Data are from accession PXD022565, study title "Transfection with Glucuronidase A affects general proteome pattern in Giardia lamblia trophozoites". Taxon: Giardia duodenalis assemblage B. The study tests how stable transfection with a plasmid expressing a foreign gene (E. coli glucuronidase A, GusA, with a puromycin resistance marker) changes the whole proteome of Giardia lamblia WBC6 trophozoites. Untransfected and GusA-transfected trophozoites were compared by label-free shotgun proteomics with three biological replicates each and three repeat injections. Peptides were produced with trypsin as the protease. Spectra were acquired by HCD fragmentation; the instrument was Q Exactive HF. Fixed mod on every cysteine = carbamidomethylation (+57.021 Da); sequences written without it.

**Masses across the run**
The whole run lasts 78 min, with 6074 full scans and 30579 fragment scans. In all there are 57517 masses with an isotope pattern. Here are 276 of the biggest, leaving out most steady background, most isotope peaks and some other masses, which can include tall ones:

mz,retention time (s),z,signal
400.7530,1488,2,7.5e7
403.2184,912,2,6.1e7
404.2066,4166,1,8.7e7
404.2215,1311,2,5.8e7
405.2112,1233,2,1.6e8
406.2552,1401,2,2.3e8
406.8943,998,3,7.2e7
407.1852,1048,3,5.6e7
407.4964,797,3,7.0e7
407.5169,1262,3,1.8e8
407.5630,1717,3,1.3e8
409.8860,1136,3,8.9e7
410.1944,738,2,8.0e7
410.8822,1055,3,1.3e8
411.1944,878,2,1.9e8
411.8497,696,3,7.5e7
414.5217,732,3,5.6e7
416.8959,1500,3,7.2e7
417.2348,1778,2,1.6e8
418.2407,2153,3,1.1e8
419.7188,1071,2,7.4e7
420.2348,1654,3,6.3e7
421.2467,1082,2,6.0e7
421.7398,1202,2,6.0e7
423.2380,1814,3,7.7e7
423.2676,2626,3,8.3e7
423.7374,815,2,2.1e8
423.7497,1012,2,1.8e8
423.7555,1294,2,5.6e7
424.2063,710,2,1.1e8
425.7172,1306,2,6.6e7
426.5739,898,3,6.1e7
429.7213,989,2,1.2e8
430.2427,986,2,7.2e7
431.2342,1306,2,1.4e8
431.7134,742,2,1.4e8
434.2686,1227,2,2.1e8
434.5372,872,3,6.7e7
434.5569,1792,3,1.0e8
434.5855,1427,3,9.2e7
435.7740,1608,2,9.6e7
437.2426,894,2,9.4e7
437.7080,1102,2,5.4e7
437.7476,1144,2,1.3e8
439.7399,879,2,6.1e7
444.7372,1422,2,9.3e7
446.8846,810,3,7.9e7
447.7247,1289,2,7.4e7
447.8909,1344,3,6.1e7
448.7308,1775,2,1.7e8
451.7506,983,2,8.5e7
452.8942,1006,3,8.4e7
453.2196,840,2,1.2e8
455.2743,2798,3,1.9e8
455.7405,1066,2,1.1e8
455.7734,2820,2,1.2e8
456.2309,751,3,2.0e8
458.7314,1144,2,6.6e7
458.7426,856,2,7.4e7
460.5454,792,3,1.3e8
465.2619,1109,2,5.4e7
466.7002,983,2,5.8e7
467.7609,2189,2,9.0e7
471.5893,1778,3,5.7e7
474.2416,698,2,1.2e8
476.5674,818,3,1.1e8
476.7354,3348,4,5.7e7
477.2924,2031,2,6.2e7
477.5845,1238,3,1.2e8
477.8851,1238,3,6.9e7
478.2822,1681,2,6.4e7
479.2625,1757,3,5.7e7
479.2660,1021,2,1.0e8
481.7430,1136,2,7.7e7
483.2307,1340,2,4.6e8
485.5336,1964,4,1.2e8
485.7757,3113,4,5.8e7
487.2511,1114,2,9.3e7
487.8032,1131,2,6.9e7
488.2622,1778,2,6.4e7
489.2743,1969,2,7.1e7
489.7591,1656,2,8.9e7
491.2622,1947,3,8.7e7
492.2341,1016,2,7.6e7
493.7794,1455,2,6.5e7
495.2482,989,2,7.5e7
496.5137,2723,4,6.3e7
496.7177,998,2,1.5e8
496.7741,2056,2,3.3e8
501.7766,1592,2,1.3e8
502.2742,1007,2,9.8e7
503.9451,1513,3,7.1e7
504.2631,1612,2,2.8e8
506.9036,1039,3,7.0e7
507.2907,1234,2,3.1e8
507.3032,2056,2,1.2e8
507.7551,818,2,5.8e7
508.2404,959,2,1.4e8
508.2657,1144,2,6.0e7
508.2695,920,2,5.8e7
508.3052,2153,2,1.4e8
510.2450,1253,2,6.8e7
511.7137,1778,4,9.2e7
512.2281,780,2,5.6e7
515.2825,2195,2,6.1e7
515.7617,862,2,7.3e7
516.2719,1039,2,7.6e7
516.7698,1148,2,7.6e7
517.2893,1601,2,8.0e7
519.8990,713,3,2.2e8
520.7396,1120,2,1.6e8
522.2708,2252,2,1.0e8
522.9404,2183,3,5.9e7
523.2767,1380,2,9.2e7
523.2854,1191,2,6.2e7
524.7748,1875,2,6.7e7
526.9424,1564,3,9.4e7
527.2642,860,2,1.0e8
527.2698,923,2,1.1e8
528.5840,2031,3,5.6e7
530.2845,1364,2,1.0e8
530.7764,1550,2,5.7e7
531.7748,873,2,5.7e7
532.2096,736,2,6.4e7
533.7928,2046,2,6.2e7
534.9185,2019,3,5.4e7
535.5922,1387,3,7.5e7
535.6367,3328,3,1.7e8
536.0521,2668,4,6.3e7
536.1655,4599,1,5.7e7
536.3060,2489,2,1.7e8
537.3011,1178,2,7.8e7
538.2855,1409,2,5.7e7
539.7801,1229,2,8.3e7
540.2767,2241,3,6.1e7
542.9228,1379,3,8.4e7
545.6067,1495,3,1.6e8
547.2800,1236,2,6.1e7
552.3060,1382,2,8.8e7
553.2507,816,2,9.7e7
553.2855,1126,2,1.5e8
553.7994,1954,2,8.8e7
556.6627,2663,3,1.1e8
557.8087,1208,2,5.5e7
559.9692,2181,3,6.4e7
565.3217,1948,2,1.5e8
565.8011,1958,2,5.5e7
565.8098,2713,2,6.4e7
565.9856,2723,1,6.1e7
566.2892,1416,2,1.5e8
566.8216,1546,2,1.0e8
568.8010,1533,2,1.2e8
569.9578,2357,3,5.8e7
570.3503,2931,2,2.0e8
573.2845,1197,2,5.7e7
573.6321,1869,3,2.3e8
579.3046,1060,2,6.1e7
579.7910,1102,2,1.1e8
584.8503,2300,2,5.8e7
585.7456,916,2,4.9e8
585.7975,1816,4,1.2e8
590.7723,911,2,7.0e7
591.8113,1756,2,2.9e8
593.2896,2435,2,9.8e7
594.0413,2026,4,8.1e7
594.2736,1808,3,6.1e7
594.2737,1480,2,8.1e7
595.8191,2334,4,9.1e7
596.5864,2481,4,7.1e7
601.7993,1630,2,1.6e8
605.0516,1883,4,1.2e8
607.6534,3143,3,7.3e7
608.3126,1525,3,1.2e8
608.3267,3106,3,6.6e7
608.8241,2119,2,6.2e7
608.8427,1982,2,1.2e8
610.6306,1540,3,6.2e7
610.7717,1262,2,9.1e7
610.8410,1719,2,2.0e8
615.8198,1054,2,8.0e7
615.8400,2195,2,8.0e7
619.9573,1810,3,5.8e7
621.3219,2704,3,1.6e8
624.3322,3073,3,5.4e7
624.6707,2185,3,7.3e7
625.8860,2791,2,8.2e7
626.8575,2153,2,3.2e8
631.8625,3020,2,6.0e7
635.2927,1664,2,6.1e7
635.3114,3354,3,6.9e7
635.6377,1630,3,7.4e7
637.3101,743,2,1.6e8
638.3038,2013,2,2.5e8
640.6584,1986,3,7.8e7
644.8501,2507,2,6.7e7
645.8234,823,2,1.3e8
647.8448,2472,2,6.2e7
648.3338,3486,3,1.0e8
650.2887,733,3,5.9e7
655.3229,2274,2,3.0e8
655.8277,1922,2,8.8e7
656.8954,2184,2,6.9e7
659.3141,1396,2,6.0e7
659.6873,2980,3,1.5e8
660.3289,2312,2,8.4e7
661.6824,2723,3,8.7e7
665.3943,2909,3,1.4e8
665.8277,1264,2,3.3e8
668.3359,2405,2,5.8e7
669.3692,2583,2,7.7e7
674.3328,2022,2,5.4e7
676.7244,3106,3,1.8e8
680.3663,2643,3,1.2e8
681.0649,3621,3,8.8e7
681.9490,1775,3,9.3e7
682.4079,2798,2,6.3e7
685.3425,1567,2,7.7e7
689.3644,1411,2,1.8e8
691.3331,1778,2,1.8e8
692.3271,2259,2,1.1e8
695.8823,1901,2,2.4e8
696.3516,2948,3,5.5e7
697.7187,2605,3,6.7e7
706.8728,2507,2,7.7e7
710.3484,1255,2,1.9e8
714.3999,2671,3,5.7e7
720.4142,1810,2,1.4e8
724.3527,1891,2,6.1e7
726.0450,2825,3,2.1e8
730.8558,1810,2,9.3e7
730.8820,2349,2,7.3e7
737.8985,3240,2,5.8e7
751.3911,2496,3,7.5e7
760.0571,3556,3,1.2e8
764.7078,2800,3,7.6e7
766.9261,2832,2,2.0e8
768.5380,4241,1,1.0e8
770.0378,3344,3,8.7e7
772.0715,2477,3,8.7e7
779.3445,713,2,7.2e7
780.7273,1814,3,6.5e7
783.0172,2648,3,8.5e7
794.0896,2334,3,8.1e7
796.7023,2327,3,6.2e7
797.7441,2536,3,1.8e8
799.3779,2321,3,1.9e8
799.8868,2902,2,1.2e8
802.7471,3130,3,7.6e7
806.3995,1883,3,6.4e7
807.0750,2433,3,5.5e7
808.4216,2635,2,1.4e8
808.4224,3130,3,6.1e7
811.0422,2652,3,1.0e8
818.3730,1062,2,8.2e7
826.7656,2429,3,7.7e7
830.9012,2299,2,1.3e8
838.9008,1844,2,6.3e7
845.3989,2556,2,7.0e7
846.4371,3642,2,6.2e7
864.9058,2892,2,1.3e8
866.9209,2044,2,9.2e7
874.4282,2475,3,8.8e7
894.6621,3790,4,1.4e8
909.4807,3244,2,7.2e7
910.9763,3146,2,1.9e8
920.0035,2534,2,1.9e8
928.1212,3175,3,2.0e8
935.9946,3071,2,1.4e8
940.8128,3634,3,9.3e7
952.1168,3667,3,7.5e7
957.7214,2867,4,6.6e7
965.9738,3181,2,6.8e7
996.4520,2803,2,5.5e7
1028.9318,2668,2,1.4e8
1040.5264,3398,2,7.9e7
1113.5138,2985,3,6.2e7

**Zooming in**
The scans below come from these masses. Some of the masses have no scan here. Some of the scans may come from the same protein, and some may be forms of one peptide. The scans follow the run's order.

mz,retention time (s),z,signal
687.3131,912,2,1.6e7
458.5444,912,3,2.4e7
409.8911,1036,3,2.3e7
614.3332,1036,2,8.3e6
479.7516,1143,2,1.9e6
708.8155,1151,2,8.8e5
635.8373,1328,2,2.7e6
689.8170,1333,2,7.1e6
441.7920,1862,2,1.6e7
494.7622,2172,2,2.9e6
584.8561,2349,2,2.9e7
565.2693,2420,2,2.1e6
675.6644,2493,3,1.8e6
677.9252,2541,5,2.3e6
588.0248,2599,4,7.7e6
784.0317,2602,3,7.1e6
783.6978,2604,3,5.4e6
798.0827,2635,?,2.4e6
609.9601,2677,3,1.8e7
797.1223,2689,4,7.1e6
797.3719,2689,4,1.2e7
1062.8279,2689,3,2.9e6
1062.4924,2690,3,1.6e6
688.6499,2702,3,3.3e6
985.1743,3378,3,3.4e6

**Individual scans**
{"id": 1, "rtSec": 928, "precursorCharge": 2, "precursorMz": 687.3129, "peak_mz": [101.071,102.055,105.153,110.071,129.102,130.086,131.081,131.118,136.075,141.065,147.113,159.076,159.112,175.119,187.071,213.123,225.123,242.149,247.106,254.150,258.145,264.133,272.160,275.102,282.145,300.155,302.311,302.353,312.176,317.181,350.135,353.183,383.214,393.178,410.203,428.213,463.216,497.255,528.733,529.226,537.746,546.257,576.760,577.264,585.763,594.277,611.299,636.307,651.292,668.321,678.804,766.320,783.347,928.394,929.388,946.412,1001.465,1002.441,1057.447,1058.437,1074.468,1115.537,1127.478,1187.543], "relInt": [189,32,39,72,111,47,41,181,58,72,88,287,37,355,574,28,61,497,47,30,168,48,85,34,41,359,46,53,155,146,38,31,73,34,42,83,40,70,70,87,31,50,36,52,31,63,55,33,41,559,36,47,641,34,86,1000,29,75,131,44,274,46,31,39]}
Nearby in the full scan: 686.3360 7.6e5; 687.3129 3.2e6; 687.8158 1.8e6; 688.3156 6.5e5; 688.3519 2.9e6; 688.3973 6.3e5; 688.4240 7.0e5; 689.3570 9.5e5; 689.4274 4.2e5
Ions assigned:
  175.12 y1
  312.18 y2
  383.21 y3
  497.26 y4
  611.30 y5
  668.32 y6
  783.35 y7
  946.41 y8
  1074.47 y9
  1187.54 y10
  594.28 y10²⁺
  187.07 b2
  300.16 b3
  428.21 b4
  651.29 y6-NH3
  766.32 y7-NH3
  928.39 y8-H2O
  929.39 y8-NH3
  1057.45 y9-NH3
  528.73 y9-H2O²⁺
  529.23 y9-NH3²⁺
  585.76 y10-NH3²⁺
  282.15 b3-H2O
  410.20 b4-H2O
  159.08 a2
  272.16 a3
  678.80 precursor-NH3²⁺
  242.15 int LQ
  101.07 immonium Q
  102.06 immonium E
  110.07 immonium H
  136.08 immonium Y
Candidate peptides:
  GELQYDGNNAHR (very strong)
From: LSU ribosomal protein L10AE (QR46_4208, A0A132NP80)

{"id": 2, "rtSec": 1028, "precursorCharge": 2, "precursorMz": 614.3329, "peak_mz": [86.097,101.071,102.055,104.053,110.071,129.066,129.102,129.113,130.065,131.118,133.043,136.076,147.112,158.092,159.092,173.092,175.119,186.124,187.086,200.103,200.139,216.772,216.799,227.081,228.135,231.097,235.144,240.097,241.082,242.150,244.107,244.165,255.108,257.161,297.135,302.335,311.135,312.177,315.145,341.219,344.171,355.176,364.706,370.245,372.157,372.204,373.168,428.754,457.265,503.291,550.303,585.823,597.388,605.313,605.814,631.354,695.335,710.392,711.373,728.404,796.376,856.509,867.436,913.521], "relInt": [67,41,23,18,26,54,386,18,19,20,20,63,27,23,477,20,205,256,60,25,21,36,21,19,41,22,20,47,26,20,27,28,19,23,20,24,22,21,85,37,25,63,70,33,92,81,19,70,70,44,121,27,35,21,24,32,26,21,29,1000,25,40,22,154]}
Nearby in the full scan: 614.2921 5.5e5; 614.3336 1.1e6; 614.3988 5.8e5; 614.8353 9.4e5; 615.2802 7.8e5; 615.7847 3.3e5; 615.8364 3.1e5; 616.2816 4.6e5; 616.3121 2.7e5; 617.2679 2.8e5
Ions assigned:
  175.12 y1
  503.29 y5
  631.35 y6
  728.40 y7
  364.71 y7²⁺
  428.75 y8²⁺
  913.52 y9
  457.27 y9²⁺
  550.30 y10²⁺
  585.82 y11²⁺
  129.07 b2
  315.15 b3
  158.09 y1-NH3
  710.39 y7-H2O
  711.37 y7-NH3
  297.14 b3-H2O
  101.07 a2
  605.81 precursor-NH3²⁺
  186.12 int GK
  244.11 int WG
  372.20 int WGK
  129.11 immonium R
  159.09 immonium W
Candidate peptides:
  GAWGKPQGTVAR (very strong)
From: LSU ribosomal protein L10AE (QR46_4208, A0A132NP80)

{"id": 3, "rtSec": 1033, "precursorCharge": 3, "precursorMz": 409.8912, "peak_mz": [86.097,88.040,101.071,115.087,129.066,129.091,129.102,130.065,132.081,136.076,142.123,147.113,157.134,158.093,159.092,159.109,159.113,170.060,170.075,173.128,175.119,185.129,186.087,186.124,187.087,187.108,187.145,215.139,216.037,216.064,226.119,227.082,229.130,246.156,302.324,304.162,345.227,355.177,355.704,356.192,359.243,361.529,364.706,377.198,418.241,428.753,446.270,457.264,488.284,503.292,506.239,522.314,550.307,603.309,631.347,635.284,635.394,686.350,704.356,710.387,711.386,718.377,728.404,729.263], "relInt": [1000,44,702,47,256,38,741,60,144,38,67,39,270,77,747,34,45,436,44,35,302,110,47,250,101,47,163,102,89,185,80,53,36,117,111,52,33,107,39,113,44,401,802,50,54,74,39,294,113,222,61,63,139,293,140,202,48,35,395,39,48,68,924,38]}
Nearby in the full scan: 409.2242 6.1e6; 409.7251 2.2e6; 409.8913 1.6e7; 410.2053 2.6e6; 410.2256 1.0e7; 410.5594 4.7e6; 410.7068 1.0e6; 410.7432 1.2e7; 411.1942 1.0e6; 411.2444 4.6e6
Same neutral mass as scan 2, at another charge and at about the same time. Shared peaks include that scan's y1, y5, y6, y7, y7²⁺, y8²⁺, y9²⁺ and y10²⁺.
Ions assigned:
  175.12 y1
  246.16 y2
  345.23 y3
  446.27 y4
  503.29 y5
  631.35 y6
  728.40 y7
  364.71 y7²⁺
  428.75 y8²⁺
  457.26 y9²⁺
  550.31 y10²⁺
  129.07 b2
  158.09 y1-NH3
  229.13 y2-NH3
  355.70 y7-H2O²⁺
  356.19 y7-NH3²⁺
  101.07 a2
  186.09 int QG
  186.12 int GK
  226.12 int PQ
  159.09 immonium W
Candidate peptides:
  GAWGKPQGTVAR (very strong)
From: LSU ribosomal protein L10AE (QR46_4208, A0A132NP80)
Further peaks fit a co-eluting peptide: ITDEIAR (2+), giving b2 215.14, y3 359.24, y4 488.28, y5 603.31, y6 704.36

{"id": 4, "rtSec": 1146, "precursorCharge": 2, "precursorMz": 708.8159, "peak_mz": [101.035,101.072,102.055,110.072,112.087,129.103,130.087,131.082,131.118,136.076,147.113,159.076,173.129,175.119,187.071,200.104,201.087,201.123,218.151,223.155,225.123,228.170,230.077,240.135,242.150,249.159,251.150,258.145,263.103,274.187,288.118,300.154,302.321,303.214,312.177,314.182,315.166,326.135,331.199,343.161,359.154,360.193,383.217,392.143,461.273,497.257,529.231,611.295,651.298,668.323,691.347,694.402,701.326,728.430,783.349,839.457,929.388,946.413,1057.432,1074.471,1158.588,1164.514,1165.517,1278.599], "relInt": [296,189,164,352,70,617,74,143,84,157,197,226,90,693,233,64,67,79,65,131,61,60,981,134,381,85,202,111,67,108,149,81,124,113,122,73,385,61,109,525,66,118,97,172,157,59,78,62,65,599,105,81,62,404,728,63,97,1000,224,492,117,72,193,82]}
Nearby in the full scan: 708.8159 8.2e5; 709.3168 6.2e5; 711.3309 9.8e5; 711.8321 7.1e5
Relative to scan 1, the neutral mass is about 43.01 Da heavier. The peaks in common include scan 1's y2, y3, y4, y5, y6, y7, y8 and y9. Moved by the same mass: scan 1's b2 to 230.08, b3 to 343.16.
Ions assigned:
  175.12 y1
  312.18 y2
  383.22 y3
  497.26 y4
  611.30 y5
  668.32 y6
  783.35 y7
  946.41 y8
  1074.47 y9
  101.04 b1
  230.08 b2
  343.16 b3
  651.30 y6-NH3
  929.39 y8-NH3
  529.23 y9-NH3²⁺
  315.17 a3
  242.15 int LQ
  101.07 immonium Q
  102.06 immonium E
  110.07 immonium H
  112.09 immonium R-NH3
  136.08 immonium Y
Candidate peptides:
  [+43.0058]-GELQYDGNNAHR (strong)
From: LSU ribosomal protein L10AE (QR46_4208, A0A132NP80)

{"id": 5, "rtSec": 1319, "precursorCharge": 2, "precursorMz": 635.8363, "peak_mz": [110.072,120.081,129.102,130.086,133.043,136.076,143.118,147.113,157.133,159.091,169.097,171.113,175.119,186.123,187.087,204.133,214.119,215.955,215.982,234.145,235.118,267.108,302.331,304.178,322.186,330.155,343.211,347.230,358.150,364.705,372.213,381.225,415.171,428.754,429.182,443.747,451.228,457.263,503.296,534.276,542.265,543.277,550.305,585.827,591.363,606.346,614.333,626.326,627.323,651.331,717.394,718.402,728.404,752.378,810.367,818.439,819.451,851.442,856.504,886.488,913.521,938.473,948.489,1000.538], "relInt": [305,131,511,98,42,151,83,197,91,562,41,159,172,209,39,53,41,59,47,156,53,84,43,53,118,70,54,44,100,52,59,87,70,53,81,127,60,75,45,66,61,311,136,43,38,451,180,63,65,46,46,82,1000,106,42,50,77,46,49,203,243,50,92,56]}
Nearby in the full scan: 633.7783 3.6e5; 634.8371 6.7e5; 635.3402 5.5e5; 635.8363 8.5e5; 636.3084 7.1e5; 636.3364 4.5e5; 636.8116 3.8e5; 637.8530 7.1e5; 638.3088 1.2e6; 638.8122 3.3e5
Against scan 3, the neutral mass is about 43.01 Da heavier. Recurring here: that scan's y1, y5, y7, y7²⁺, y8²⁺, y9²⁺ and y10²⁺.
Ions assigned:
  175.12 y1
  503.30 y5
  728.40 y7
  364.71 y7²⁺
  856.50 y8
  428.75 y8²⁺
  913.52 y9
  457.26 y9²⁺
  550.31 y10²⁺
  585.83 y11²⁺
  358.15 b3
  415.17 b4
  614.33 y6-NH3
  330.16 a3
  627.32 precursor-NH3²⁺
  159.09 immonium W
Candidate peptides:
  [+43.0058]-GAWGKPQGTVAR (moderate)
From: LSU ribosomal protein L10AE (QR46_4208, A0A132NP80), if the peptide is right

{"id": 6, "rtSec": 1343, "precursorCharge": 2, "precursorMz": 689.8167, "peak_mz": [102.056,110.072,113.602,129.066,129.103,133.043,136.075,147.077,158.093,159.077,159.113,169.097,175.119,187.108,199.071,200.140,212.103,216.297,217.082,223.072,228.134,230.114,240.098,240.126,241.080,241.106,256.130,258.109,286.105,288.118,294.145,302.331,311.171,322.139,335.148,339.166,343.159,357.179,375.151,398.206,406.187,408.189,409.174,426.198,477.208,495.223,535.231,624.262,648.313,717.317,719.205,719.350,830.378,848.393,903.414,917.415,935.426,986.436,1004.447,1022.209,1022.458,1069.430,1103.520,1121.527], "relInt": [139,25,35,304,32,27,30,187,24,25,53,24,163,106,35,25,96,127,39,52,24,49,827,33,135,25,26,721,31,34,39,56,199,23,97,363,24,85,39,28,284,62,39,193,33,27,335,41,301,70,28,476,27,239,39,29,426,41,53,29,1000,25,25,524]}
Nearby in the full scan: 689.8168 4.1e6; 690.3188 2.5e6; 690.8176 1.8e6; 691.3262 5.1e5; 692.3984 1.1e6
Ions assigned:
  175.12 y1
  335.15 y2
  406.19 y3
  535.23 y4
  648.31 y5
  719.35 y6
  848.39 y7
  935.43 y8
  1022.46 y9
  1121.53 y10
  258.11 b2
  357.18 b3
  158.09 y1-NH3
  830.38 y7-H2O
  917.42 y8-H2O
  1004.45 y9-H2O
  1103.52 y10-H2O
  240.10 b2-H2O
  241.08 b2-NH3
  339.17 b3-H2O
  426.20 b4-H2O
  102.06 a1
  230.11 a2
  159.11 int VS-CO
  169.10 int VS-H2O
  187.11 int VS
  199.07 int SE-H2O
  200.14 int QV-CO
  217.08 int SE
  228.13 int QV
  288.12 int SEA
  375.15 int SSEA
  133.04 immonium C(cam)
Candidate peptides:
  EQVSSEALEACR (very strong)
From: LSU ribosomal protein L10AE (QR46_4208, A0A132NP80)

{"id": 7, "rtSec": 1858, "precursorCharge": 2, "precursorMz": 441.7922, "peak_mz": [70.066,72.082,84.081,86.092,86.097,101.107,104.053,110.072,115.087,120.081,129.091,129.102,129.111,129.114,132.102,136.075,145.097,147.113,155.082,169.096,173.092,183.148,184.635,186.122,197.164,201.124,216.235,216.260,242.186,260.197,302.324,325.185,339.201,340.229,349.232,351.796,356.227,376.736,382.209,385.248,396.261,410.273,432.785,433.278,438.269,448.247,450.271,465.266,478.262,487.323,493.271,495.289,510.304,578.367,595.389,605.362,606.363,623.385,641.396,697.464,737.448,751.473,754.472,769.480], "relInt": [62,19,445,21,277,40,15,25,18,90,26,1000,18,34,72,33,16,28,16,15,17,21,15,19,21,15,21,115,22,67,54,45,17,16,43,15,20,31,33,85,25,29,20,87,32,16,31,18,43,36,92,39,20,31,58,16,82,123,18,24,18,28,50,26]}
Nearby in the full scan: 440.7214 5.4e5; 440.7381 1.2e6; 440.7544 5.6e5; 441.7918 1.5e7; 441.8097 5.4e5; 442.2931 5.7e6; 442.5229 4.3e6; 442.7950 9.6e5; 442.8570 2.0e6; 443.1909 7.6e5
Ions assigned:
  132.10 y1
  260.20 y2
  487.32 y4
  697.46 y6
  349.23 y6²⁺
  754.47 y7
  186.12 b2
  396.26 b4
  510.30 b5
  623.39 b6
  751.47 b7
  242.19 y2-H2O
  737.45 y7-NH3
  169.10 b2-NH3
  493.27 b5-NH3
  606.36 b6-NH3
  101.11 a1
  595.39 a6
  432.79 precursor-H2O²⁺
  433.28 precursor-NH3²⁺
  325.19 int PLN
  356.23 int NLK
  382.21 int GPLN
  438.27 int PLNL
  70.07 immonium P
  84.08 immonium K-NH3
  86.10 immonium L/I
Candidate peptides:
  KGPLNLKL (very strong)
From: LSU ribosomal protein L10AE (QR46_4208, A0A132NP80)

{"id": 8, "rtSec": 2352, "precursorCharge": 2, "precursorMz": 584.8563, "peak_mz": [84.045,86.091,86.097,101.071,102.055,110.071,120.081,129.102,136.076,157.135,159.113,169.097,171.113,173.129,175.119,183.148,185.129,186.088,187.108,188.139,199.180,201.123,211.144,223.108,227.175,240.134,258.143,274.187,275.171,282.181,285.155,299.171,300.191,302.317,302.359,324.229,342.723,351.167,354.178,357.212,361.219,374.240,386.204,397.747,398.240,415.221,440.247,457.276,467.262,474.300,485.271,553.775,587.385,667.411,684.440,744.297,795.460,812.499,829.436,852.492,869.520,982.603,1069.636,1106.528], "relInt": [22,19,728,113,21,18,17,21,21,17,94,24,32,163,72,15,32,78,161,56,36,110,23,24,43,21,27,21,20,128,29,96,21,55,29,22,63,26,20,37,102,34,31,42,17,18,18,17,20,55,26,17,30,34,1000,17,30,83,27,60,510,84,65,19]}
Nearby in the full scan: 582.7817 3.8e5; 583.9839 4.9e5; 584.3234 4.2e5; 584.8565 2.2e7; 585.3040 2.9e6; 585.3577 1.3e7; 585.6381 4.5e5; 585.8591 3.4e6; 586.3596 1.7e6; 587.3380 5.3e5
Ions assigned:
  175.12 y1
  274.19 y2
  361.22 y3
  474.30 y4
  587.39 y5
  684.44 y6
  342.72 y6²⁺
  812.50 y7
  869.52 y8
  982.60 y9
  1069.64 y10
  187.11 b2
  300.19 b3
  357.21 b4
  485.27 b5
  457.28 y4-NH3
  667.41 y6-NH3
  397.75 y7-H2O²⁺
  398.24 y7-NH3²⁺
  852.49 y8-NH3
  169.10 b2-H2O
  282.18 b3-H2O
  467.26 b5-H2O
  159.11 a2
  171.11 int IG
  173.13 int SI-CO
  183.15 int PL-CO
  186.09 int GQ
  199.18 int LL-CO
  201.12 int SI
  211.14 int PL
  227.18 int LL
  240.13 int SIG-H2O
  258.14 int SIG
  299.17 int IGQ
  324.23 int PLL
  386.20 int SIGQ
  84.05 immonium Q-NH3
  86.10 immonium L/I
  101.07 immonium Q
Candidate peptides:
  VSIGQPLLSVR (very strong)
From: LSU ribosomal protein L10AE (QR46_4208, A0A132NP80)

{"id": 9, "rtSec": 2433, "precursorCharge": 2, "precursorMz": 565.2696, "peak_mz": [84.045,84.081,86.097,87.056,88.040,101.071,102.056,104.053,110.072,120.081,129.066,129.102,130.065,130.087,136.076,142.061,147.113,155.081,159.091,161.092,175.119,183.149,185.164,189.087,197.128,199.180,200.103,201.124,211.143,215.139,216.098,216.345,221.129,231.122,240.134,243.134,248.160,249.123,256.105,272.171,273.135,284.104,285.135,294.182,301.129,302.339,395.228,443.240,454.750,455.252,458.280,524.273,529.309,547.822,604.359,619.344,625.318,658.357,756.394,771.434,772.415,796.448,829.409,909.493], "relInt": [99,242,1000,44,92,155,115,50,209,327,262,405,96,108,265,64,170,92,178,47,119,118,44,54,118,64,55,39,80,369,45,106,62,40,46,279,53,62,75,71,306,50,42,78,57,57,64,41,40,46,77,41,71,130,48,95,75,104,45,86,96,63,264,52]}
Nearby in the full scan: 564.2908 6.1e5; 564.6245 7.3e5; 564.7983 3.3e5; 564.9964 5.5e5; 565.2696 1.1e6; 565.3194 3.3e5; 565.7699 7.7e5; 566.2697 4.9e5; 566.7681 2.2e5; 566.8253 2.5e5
Ions assigned:
  147.11 y1
  248.16 y2
  395.23 y3
  524.27 y4
  625.32 y5
  829.41 y7
  301.13 b2
  129.10 y1-H2O
  130.09 y1-NH3
  284.10 b2-NH3
  87.06 a1
  273.14 a2
  84.05 immonium E-H2O
  84.08 immonium K-NH3
  102.06 immonium E
  120.08 immonium F
  159.09 immonium W
Candidate peptides:
  NWGFTEFTK (very strong)
From: LSU ribosomal protein L10AE (QR46_4208, A0A132NP80)

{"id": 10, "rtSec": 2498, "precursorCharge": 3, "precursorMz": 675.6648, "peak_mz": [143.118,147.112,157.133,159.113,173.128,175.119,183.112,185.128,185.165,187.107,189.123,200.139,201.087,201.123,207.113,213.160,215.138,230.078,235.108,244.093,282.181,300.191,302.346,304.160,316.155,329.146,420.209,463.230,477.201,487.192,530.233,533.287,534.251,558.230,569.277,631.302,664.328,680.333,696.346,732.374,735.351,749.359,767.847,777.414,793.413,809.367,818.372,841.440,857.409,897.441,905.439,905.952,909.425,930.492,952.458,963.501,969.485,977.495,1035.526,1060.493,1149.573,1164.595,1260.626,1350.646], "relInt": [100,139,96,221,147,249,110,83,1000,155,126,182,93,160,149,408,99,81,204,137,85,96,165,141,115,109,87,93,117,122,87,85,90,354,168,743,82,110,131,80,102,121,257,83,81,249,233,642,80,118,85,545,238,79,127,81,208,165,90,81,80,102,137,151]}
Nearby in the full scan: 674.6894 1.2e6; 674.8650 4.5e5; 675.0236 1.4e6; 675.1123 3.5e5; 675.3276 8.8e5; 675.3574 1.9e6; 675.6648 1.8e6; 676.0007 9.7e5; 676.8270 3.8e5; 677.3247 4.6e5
Ions assigned:
  147.11 y1
  420.21 y4
  533.29 y5
  930.49 y8
  1350.65 y11
  749.36 y12²⁺
  200.14 b2
  316.16 y3-NH3
  183.11 b2-NH3
  282.18 b3-NH3
Candidate peptides:
  AKVNDFPYCFHLLSGEK (strong)
From: LSU ribosomal protein L10AE (QR46_4208, A0A132NP80)
Further peaks fit a co-eluting peptide: VISFLDSYKQPLPTEER (3+), giving y1 175.12, b2 213.16, b3 300.19, y2 304.16, y4 534.25, y5 631.30, y7 841.44

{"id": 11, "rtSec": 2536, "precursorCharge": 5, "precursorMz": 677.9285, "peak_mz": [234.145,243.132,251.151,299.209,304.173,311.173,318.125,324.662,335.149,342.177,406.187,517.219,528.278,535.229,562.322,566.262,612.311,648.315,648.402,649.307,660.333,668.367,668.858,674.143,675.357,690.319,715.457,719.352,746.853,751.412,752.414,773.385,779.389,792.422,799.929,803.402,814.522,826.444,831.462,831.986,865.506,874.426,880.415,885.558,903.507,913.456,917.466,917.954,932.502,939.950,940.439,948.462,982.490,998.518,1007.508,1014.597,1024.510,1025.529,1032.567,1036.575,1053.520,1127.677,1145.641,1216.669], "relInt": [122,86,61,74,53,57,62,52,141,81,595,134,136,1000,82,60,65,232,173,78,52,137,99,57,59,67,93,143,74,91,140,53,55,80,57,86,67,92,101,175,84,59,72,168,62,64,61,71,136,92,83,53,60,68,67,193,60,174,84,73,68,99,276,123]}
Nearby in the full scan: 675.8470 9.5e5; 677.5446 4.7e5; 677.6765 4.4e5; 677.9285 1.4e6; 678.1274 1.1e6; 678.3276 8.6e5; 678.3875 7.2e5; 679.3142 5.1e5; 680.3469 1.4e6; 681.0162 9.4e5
Ions assigned:
  335.15 y2
  406.19 y3
  535.23 y4
  648.32 y5
  324.66 y5²⁺
  719.35 y6
  299.21 b3
  528.28 b5
  675.36 b6
  690.32 b11²⁺
  746.85 b12²⁺
  803.40 b13²⁺
  939.95 b16²⁺
  318.13 y2-NH3
  517.22 y4-H2O
  917.47 b8-H2O
  243.13 int LE
  251.15 int HL
Candidate peptides:
  AKVNDFPYCFHLLSGEKEQVSSEALEACR as its M+1 isotope (strong)
From: LSU ribosomal protein L10AE (QR46_4208, A0A132NP80)

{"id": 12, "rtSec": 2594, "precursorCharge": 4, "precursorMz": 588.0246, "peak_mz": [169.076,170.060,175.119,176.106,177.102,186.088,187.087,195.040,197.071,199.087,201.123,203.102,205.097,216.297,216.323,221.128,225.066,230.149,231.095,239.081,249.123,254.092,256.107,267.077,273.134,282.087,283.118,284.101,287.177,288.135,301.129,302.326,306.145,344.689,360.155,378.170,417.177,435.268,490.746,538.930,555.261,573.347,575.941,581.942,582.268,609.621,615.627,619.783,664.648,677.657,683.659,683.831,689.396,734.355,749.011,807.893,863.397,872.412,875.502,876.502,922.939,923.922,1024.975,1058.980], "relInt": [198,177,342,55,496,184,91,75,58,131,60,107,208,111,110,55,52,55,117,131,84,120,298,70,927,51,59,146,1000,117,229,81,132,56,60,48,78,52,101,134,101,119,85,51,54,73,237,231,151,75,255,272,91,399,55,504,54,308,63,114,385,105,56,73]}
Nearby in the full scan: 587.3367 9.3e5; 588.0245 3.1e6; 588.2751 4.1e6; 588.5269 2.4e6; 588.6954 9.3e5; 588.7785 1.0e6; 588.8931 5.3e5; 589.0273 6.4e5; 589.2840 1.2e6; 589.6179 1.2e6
Ions assigned:
  175.12 y1
  573.35 y4
  287.18 y4²⁺
  344.69 y5²⁺
  490.75 y7²⁺
  555.26 y8²⁺
  619.78 y9²⁺
  683.83 y10²⁺
  734.36 y11²⁺
  807.89 y12²⁺
  538.93 y12³⁺
  872.41 y13²⁺
  581.94 y13³⁺
  922.94 y14²⁺
  615.63 y14³⁺
  664.65 y15³⁺
  1024.98 y16²⁺
  683.66 y16³⁺
  301.13 b2
  863.40 y13-H2O²⁺
  283.12 b2-H2O
  284.10 b2-NH3
  273.13 a2
  177.10 int GF-CO
  203.10 int TE-CO
  205.10 int GF
  221.13 int FT-CO
  230.15 int TK
  231.10 int TE
  249.12 int FT
  288.14 int GFT-H2O
  306.15 int GFT
Candidate peptides:
  NWGFTEFTKEEYEDLRER (very strong)
From: LSU ribosomal protein L10AE (QR46_4208, A0A132NP80)

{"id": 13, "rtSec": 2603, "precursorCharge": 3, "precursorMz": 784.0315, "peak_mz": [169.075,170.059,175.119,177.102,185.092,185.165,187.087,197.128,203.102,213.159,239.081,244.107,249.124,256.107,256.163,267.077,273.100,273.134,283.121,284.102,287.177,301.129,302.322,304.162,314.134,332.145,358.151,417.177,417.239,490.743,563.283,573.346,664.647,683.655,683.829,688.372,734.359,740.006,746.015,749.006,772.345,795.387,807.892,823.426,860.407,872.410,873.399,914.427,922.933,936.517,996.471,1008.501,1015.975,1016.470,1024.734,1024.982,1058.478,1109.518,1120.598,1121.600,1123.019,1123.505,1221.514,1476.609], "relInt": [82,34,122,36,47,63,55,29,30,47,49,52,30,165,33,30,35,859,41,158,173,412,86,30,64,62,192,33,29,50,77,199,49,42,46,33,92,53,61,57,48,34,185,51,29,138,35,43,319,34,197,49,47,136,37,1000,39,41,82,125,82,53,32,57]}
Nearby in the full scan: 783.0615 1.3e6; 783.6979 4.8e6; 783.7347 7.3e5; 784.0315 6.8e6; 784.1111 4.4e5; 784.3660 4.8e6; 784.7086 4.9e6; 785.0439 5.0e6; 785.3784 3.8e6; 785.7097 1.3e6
Ions assigned:
  175.12 y1
  304.16 y2
  573.35 y4
  287.18 y4²⁺
  688.37 y5
  490.74 y7²⁺
  1109.52 y8
  683.83 y10²⁺
  734.36 y11²⁺
  807.89 y12²⁺
  872.41 y13²⁺
  922.93 y14²⁺
  996.47 y15²⁺
  664.65 y15³⁺
  1024.98 y16²⁺
  683.66 y16³⁺
  301.13 b2
  358.15 b3
  914.43 y14-NH3²⁺
  1015.98 y16-H2O²⁺
  1016.47 y16-NH3²⁺
  283.12 b2-H2O
  284.10 b2-NH3
  273.13 a2
  244.11 int WG
  249.12 int FT
Candidate peptides:
  NWGFTEFTKEEYEDLRER as its M+1 isotope (very strong)
From: LSU ribosomal protein L10AE (QR46_4208, A0A132NP80)

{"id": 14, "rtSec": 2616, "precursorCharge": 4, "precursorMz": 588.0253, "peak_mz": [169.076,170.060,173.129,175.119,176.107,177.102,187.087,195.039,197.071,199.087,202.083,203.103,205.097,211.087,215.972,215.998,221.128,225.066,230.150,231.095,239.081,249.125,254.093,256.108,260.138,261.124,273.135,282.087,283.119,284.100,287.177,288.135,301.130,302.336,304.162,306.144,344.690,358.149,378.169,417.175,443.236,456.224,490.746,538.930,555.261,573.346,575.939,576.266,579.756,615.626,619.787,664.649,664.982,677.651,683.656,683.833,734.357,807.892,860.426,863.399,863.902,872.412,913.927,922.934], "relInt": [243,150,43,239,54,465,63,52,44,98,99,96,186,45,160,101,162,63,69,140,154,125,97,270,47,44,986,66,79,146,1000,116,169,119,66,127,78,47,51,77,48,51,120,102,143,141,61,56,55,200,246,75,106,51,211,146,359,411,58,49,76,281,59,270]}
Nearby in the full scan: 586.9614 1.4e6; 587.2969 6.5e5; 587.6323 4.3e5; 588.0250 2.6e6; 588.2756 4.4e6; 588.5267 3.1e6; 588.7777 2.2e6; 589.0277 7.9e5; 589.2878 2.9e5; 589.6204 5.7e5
The same precursor as scan 12 and at about the same time. The peaks in common include that scan's y11²⁺, y12²⁺, y12³⁺, y13²⁺, y14²⁺, y14³⁺, y15³⁺ and y16³⁺.
Ions assigned:
  175.12 y1
  304.16 y2
  573.35 y4
  287.18 y4²⁺
  344.69 y5²⁺
  490.75 y7²⁺
  555.26 y8²⁺
  619.79 y9²⁺
  683.83 y10²⁺
  456.22 y10³⁺
  734.36 y11²⁺
  807.89 y12²⁺
  538.93 y12³⁺
  872.41 y13²⁺
  922.93 y14²⁺
  615.63 y14³⁺
  664.65 y15³⁺
  683.66 y16³⁺
  301.13 b2
  358.15 b3
  443.24 y3-NH3
  863.40 y13-H2O²⁺
  863.90 y13-NH3²⁺
  913.93 y14-H2O²⁺
  283.12 b2-H2O
  284.10 b2-NH3
  273.14 a2
  177.10 int GF-CO
  203.10 int TE-CO
  205.10 int GF
  221.13 int FT-CO
  230.15 int TK
  231.10 int TE
  249.13 int FT
  288.14 int GFT-H2O
  306.14 int GFT
  664.98 y15³⁺ iso1
Candidate peptides:
  NWGFTEFTKEEYEDLRER (very strong)
From: LSU ribosomal protein L10AE (QR46_4208, A0A132NP80)

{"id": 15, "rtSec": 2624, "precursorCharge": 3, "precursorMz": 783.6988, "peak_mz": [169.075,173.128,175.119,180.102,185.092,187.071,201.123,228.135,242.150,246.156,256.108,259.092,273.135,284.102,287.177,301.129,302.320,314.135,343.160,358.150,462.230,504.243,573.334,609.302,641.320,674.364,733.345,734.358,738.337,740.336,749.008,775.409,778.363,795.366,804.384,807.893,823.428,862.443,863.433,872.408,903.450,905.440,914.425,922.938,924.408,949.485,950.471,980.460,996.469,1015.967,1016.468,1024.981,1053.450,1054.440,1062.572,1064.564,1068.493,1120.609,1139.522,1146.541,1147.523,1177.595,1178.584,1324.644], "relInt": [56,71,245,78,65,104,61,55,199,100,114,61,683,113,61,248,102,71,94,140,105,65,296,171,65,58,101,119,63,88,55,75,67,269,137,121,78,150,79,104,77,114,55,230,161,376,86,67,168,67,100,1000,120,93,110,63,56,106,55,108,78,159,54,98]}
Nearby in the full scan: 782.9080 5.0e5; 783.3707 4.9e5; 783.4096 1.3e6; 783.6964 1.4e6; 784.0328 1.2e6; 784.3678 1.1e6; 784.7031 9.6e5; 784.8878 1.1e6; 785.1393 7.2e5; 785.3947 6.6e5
Same neutral mass as scan 14, in a different charge state and at about the same time. Shared peaks include scan 14's b2, b3, y1, y4²⁺, y11²⁺, y12²⁺, y13²⁺ and y14²⁺.
Ions assigned:
  175.12 y1
  287.18 y4²⁺
  734.36 y11²⁺
  807.89 y12²⁺
  872.41 y13²⁺
  922.94 y14²⁺
  996.47 y15²⁺
  1024.98 y16²⁺
  301.13 b2
  358.15 b3
  914.43 y14-NH3²⁺
  1015.97 y16-H2O²⁺
  1016.47 y16-NH3²⁺
  284.10 b2-NH3
  273.14 a2
  259.09 int EE
Candidate peptides:
  NWGFTEFTKEEYEDLRER (very strong)
From: LSU ribosomal protein L10AE (QR46_4208, A0A132NP80)

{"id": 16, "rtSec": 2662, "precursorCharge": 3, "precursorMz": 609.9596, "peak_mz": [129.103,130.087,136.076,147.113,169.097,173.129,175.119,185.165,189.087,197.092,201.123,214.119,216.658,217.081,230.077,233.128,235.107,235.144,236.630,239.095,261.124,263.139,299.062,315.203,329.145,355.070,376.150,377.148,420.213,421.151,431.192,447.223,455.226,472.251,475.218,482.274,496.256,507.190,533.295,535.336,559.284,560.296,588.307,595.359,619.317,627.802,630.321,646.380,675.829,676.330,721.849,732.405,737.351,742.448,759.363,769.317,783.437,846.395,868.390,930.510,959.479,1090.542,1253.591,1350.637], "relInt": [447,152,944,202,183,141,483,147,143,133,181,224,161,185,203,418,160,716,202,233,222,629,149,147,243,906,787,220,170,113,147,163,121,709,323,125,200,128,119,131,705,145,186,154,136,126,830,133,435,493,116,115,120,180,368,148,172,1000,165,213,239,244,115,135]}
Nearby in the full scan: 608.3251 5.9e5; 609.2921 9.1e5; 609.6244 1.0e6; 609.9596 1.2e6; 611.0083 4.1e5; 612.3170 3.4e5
Ions assigned:
  147.11 y1
  420.21 y4
  533.30 y5
  646.38 y6
  783.44 y7
  930.51 y8
  1090.54 y9
  1253.59 y10
  1350.64 y11
  675.83 y11²⁺
  214.12 b2
  329.15 b3
  129.10 y1-H2O
  130.09 y1-NH3
  197.09 b2-NH3
  377.15 int NDF
  421.15 int PYC
  136.08 immonium Y
  676.33 y11²⁺ iso1
Candidate peptides:
  VNDFPYCFHLLSGEK as its M+2 isotope (very strong)
From: LSU ribosomal protein L10AE (QR46_4208, A0A132NP80)
Further peaks fit a co-eluting peptide: VYMPYDVLSEASPAER (3+), giving y1 175.12, b2 263.14, y4 472.25, y5 559.28, y6 630.32, y7 759.36, y8 846.40, b7 868.39, y9 959.48

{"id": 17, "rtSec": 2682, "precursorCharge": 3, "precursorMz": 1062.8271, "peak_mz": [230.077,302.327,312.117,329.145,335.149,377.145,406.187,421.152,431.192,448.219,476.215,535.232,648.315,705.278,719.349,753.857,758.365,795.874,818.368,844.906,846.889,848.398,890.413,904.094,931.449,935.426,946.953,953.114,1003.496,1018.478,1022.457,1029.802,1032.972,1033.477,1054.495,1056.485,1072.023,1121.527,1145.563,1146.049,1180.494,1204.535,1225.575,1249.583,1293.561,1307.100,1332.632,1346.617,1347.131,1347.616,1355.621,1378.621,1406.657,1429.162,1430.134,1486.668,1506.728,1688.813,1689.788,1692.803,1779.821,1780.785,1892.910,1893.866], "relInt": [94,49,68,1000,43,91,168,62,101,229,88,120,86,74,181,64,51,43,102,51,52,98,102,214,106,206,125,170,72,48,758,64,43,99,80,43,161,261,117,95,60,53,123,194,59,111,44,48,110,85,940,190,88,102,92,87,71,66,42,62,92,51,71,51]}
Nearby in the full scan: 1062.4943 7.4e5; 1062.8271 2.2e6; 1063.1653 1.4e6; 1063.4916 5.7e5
Ions assigned:
  335.15 y2
  406.19 y3
  535.23 y4
  648.32 y5
  719.35 y6
  848.40 y7
  935.43 y8
  1022.46 y9
  1121.53 y10
  1249.58 y11
  1378.62 y12
  1506.73 y13
  753.86 y13²⁺
  1692.80 y15
  846.89 y15²⁺
  1779.82 y16
  890.41 y16²⁺
  1892.91 y17
  946.95 y17²⁺
  1003.50 y18²⁺
  1072.02 y19²⁺
  1145.56 y20²⁺
  1225.58 y21²⁺
  1307.10 y22²⁺
  1355.62 y23²⁺
  1429.16 y24²⁺
  953.11 y24³⁺
  1486.67 y25²⁺
  329.15 b3
  476.22 b4
  1180.49 b9
  1293.56 b10
  1406.66 b11
  1032.97 b17²⁺
  1346.62 y23-H2O²⁺
  1347.13 y23-NH3²⁺
  312.12 b3-NH3
  448.22 a4
  1056.49 precursor-H2O³⁺
  230.08 int ND
  377.15 int NDF
  421.15 int PYC
  705.28 int PYCFH
  818.37 int PYCFHL
  1033.48 b17²⁺ iso1
Candidate peptides:
  VNDFPYCFHLLSGEKEQVSSEALEACR as its M+1 isotope (very strong)
From: LSU ribosomal protein L10AE (QR46_4208, A0A132NP80)

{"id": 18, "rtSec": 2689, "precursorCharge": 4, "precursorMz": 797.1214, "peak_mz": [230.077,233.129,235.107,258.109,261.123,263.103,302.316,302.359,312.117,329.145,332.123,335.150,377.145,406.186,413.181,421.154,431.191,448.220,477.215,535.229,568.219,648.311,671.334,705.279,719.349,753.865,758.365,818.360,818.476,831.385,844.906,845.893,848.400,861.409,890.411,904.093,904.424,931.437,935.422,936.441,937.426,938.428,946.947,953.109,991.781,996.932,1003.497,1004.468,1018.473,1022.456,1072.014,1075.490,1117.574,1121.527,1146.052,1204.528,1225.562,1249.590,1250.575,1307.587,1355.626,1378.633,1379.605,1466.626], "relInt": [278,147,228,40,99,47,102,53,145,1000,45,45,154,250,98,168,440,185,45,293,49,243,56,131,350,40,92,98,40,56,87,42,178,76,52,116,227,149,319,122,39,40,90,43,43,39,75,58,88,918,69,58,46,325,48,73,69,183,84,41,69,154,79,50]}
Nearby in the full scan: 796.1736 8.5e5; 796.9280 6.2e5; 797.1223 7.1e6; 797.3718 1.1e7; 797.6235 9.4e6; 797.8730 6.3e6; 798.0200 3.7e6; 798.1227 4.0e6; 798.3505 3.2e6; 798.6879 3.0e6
Against scan 6, this peptide measures about 1806.84 Da heavier. Shared peaks include that scan's y3, y4, y5, y6, y7, y8, y9 and y10.
Ions assigned:
  335.15 y2
  406.19 y3
  535.23 y4
  648.31 y5
  719.35 y6
  848.40 y7
  935.42 y8
  1022.46 y9
  1121.53 y10
  1249.59 y11
  1378.63 y12
  753.87 y13²⁺
  890.41 y16²⁺
  946.95 y17²⁺
  1003.50 y18²⁺
  1072.01 y19²⁺
  1225.56 y21²⁺
  1355.63 y23²⁺
  904.09 y23³⁺
  953.11 y24³⁺
  329.15 b3
  904.42 b15²⁺
  1004.47 b26³⁺
  938.43 y17-NH3²⁺
  312.12 b3-NH3
  831.39 b14-H2O²⁺
  230.08 int ND
  233.13 int PY-CO
  235.11 int DF-CO
  258.11 int EQ
  261.12 int PY
  263.10 int DF
  377.15 int NDF
  421.15 int PYC
  568.22 int FPYC
  705.28 int PYCFH
  818.36 int PYCFHL
Candidate peptides:
  VNDFPYCFHLLSGEKEQVSSEALEACR (very strong)
From: LSU ribosomal protein L10AE (QR46_4208, A0A132NP80)

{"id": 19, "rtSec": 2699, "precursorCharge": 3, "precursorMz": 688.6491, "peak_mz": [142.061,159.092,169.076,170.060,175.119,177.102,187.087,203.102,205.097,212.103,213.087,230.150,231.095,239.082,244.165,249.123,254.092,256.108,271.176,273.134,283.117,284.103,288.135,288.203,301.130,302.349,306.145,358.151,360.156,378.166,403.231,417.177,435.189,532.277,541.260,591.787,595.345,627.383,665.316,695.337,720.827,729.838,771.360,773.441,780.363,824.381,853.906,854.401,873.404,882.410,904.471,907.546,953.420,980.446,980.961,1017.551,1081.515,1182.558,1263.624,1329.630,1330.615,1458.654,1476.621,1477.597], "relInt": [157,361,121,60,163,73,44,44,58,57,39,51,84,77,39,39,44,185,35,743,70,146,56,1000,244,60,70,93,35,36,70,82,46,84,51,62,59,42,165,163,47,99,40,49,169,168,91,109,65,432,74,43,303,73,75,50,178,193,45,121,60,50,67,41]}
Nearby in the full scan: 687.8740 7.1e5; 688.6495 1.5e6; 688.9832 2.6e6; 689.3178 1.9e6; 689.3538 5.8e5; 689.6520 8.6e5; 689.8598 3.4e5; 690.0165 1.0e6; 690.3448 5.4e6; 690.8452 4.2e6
Compared with scan 12, this peptide measures about 285.14 Da lighter. The peaks in common include that scan's b2 and y1. Shifted by that mass, divided by the ion's charge: that scan's y4 to 288.20 (y2 here), y10²⁺ to 541.26 (y8²⁺ here), y11²⁺ to 591.79 (y9²⁺ here), y12²⁺ to 665.32 (y10²⁺ here), y13²⁺ to 729.84 (y11²⁺ here).
Ions assigned:
  175.12 y1
  288.20 y2
  403.23 y3
  532.28 y4
  695.34 y5
  824.38 y6
  953.42 y7
  1081.52 y8
  541.26 y8²⁺
  1182.56 y9
  591.79 y9²⁺
  1329.63 y10
  665.32 y10²⁺
  729.84 y11²⁺
  780.36 y12²⁺
  853.91 y13²⁺
  882.41 y14²⁺
  301.13 b2
  358.15 b3
  271.18 y2-NH3
  720.83 y11-H2O²⁺
  771.36 y12-H2O²⁺
  873.40 y14-H2O²⁺
  283.12 b2-H2O
  284.10 b2-NH3
  273.13 a2
  177.10 int GF-CO
  203.10 int TE-CO
  205.10 int GF
  213.09 int TE-H2O
  230.15 int TK
  231.10 int TE
  249.12 int FT
  288.14 int GFT-H2O
  306.15 int GFT
  360.16 int FTE-H2O
  378.17 int FTE
  435.19 int GFTE
  159.09 immonium W
  854.40 y13²⁺ iso1
Candidate peptides:
  NWGFTEFTKEEYEDLR (very strong)
From: LSU ribosomal protein L10AE (QR46_4208, A0A132NP80)

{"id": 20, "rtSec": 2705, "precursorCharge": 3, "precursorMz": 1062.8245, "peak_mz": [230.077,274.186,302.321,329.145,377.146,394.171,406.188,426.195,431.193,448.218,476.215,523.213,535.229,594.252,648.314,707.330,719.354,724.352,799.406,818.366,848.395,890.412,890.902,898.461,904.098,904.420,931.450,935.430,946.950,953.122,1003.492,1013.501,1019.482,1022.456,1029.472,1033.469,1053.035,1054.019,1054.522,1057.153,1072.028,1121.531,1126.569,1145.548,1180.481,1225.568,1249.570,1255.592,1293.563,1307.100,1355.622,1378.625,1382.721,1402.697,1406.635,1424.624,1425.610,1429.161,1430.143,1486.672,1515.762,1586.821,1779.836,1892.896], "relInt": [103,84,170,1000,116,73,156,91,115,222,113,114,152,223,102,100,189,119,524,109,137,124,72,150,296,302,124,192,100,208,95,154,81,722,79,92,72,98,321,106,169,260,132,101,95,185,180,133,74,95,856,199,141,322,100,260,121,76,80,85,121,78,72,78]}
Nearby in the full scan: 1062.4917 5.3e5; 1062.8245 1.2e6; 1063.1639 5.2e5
Ions assigned:
  406.19 y3
  535.23 y4
  648.31 y5
  719.35 y6
  848.40 y7
  935.43 y8
  1022.46 y9
  1121.53 y10
  1249.57 y11
  1378.63 y12
  1779.84 y16
  890.41 y16²⁺
  1892.90 y17
  946.95 y17²⁺
  1003.49 y18²⁺
  1072.03 y19²⁺
  1145.55 y20²⁺
  1225.57 y21²⁺
  1307.10 y22²⁺
  1355.62 y23²⁺
  1429.16 y24²⁺
  1486.67 y25²⁺
  1029.47 y26³⁺
  329.15 b3
  476.22 b4
  1180.48 b9
  1293.56 b10
  1406.64 b11
  904.42 b15²⁺
  448.22 a4
  230.08 int ND
  377.15 int NDF
  523.21 int DFPY
  818.37 int PYCFHL
Candidate peptides:
  VNDFPYCFHLLSGEKEQVSSEALEACR as its M+1 isotope (very strong)
From: LSU ribosomal protein L10AE (QR46_4208, A0A132NP80)

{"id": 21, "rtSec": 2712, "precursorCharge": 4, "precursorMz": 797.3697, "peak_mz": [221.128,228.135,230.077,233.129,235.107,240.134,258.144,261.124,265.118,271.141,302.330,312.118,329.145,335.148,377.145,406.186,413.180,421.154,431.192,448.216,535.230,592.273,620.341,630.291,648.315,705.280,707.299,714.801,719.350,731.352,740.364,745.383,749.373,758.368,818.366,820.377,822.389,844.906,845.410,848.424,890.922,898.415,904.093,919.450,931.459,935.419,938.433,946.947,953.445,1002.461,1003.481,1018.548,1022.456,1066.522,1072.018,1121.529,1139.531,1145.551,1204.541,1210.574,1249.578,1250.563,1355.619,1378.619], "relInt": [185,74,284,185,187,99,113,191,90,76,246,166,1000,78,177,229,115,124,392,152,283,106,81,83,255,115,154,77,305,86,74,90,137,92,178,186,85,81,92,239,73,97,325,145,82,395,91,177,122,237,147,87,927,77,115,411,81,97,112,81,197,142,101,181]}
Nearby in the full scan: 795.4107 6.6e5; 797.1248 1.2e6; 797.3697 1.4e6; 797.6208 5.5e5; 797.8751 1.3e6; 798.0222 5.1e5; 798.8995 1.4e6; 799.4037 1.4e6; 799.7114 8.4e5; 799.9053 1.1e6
Ions assigned:
  335.15 y2
  406.19 y3
  535.23 y4
  648.32 y5
  719.35 y6
  935.42 y8
  1022.46 y9
  1121.53 y10
  1249.58 y11
  1378.62 y12
  946.95 y17²⁺
  1003.48 y18²⁺
  1072.02 y19²⁺
  1145.55 y20²⁺
  1355.62 y23²⁺
  904.09 y23³⁺
  329.15 b3
  630.29 y5-H2O
  938.43 y17-NH3²⁺
  312.12 b3-NH3
  228.14 int QV
  230.08 int ND
  233.13 int PY-CO
  240.13 int EK-H2O
  258.14 int EK
  261.12 int PY
  377.15 int NDF
  421.15 int PYC
  705.28 int PYCFH
  818.37 int PYCFHL
Candidate peptides:
  VNDFPYCFHLLSGEKEQVSSEALEACR as its M+1 isotope (strong)
From: LSU ribosomal protein L10AE (QR46_4208, A0A132NP80)

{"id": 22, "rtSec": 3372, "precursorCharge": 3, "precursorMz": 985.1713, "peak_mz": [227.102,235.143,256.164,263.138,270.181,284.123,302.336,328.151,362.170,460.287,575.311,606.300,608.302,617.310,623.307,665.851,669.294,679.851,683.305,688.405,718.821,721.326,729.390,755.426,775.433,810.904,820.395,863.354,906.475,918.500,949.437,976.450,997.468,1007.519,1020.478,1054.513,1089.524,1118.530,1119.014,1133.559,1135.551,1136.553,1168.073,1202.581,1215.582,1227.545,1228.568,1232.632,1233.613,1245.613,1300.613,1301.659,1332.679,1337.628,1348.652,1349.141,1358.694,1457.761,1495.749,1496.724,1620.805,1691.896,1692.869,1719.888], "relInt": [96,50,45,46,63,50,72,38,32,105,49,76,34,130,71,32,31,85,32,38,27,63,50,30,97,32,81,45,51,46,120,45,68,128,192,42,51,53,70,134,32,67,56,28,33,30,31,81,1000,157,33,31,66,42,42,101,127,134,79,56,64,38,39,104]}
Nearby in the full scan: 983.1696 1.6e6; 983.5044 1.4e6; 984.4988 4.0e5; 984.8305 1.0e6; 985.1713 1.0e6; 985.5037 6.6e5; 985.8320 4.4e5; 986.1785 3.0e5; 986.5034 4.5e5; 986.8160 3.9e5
Ions assigned:
  460.29 y4
  575.31 y5
  688.41 y6
  775.43 y7
  906.48 y8
  1007.52 y9
  1136.55 y10
  1233.61 y11
  617.31 y11²⁺
  1332.68 y12
  1495.75 y13
  270.18 b3
  755.43 b7
  918.50 b8
  1245.61 b11
  623.31 b11²⁺
  1358.69 b12
  679.85 b12²⁺
  1457.76 b13
  729.39 b13²⁺
  1620.81 b14
  810.90 b14²⁺
  1719.89 b15
  1089.52 b19²⁺
  1118.53 y10-H2O
  1215.58 y11-H2O
  608.30 y11-H2O²⁺
  1228.57 b11-NH3
  1691.90 a15
  227.10 int PE
  235.14 int VY-CO
  263.14 int VY
  328.15 int PET
Candidate peptides:
  GVLIDTRYPDDIVYVPETMSIDLATR as its M+1 isotope (very strong)

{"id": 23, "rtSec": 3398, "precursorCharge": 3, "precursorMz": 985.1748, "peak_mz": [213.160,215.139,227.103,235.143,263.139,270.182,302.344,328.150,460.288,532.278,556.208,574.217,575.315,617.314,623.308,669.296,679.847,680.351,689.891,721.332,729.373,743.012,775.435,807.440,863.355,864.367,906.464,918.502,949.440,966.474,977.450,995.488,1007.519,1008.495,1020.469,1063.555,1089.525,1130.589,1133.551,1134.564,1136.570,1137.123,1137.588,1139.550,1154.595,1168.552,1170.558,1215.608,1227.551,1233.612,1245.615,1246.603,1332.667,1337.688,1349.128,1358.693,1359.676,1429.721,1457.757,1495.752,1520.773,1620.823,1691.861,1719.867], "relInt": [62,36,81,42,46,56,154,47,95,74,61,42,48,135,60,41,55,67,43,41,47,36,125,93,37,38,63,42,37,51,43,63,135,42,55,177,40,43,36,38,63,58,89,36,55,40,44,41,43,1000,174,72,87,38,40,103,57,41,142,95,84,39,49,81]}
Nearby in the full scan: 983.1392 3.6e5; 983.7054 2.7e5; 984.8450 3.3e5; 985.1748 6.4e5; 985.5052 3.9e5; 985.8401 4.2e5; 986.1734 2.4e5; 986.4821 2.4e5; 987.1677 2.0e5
Ions assigned:
  460.29 y4
  575.32 y5
  775.44 y7
  906.46 y8
  1007.52 y9
  1136.57 y10
  1233.61 y11
  617.31 y11²⁺
  1332.67 y12
  1495.75 y13
  270.18 b3
  918.50 b8
  1130.59 b10
  1245.62 b11
  623.31 b11²⁺
  1358.69 b12
  679.85 b12²⁺
  1457.76 b13
  729.37 b13²⁺
  1620.82 b14
  1719.87 b15
  1089.53 b19²⁺
  1215.61 y11-H2O
  213.16 int VL
  227.10 int PE
  235.14 int VY-CO
  263.14 int VY
  328.15 int PET
  680.35 b12²⁺ iso1
Candidate peptides:
  GVLIDTRYPDDIVYVPETMSIDLATR as its M+1 isotope (very strong)

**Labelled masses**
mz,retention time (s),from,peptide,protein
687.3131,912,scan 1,GELQYDGNNAHR,LSU ribosomal protein L10AE (A0A132NP80)
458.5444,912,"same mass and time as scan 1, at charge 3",GELQYDGNNAHR,LSU ribosomal protein L10AE (A0A132NP80)
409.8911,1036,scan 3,GAWGKPQGTVAR,LSU ribosomal protein L10AE (A0A132NP80)
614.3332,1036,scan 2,GAWGKPQGTVAR,LSU ribosomal protein L10AE (A0A132NP80)
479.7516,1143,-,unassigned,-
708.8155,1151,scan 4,[+43.0058]-GELQYDGNNAHR,LSU ribosomal protein L10AE (A0A132NP80)
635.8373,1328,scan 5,[+43.0058]-GAWGKPQGTVAR (uncertain),"LSU ribosomal protein L10AE (A0A132NP80), if the peptide is right"
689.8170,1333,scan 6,EQVSSEALEACR,LSU ribosomal protein L10AE (A0A132NP80)
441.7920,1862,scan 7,KGPLNLKL,LSU ribosomal protein L10AE (A0A132NP80)
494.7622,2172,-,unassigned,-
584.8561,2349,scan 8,VSIGQPLLSVR,LSU ribosomal protein L10AE (A0A132NP80)
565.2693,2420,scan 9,NWGFTEFTK,LSU ribosomal protein L10AE (A0A132NP80)
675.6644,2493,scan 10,AKVNDFPYCFHLLSGEK,LSU ribosomal protein L10AE (A0A132NP80)
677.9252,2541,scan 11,AKVNDFPYCFHLLSGEKEQVSSEALEACR as its M+1 isotope,LSU ribosomal protein L10AE (A0A132NP80)
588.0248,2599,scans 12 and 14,NWGFTEFTKEEYEDLRER,LSU ribosomal protein L10AE (A0A132NP80)
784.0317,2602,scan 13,NWGFTEFTKEEYEDLRER as its M+1 isotope,LSU ribosomal protein L10AE (A0A132NP80)
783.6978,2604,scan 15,NWGFTEFTKEEYEDLRER,LSU ribosomal protein L10AE (A0A132NP80)
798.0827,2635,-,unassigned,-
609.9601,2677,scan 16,VNDFPYCFHLLSGEK as its M+2 isotope,LSU ribosomal protein L10AE (A0A132NP80)
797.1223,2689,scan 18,VNDFPYCFHLLSGEKEQVSSEALEACR,LSU ribosomal protein L10AE (A0A132NP80)
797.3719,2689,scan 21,VNDFPYCFHLLSGEKEQVSSEALEACR as its M+1 isotope,LSU ribosomal protein L10AE (A0A132NP80)
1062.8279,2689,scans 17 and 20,VNDFPYCFHLLSGEKEQVSSEALEACR as its M+1 isotope,LSU ribosomal protein L10AE (A0A132NP80)
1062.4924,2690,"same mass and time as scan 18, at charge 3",VNDFPYCFHLLSGEKEQVSSEALEACR,LSU ribosomal protein L10AE (A0A132NP80)
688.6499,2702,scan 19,NWGFTEFTKEEYEDLR,LSU ribosomal protein L10AE (A0A132NP80)
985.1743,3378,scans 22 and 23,GVLIDTRYPDDIVYVPETMSIDLATR as its M+1 isotope,-

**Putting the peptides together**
- Scans 1, 2, 3, 4, 6, 7, 8, 9, 10, 11, 12, 13, 14, 15, 16, 17, 18, 19, 20 and 21: 12 peptides of LSU ribosomal protein L10AE (QR46_4208, A0A132NP80). These scans cover residues 41-69, 117-139, 170-199 and 203-210 of its 210 residues. Scan 5 may belong here too.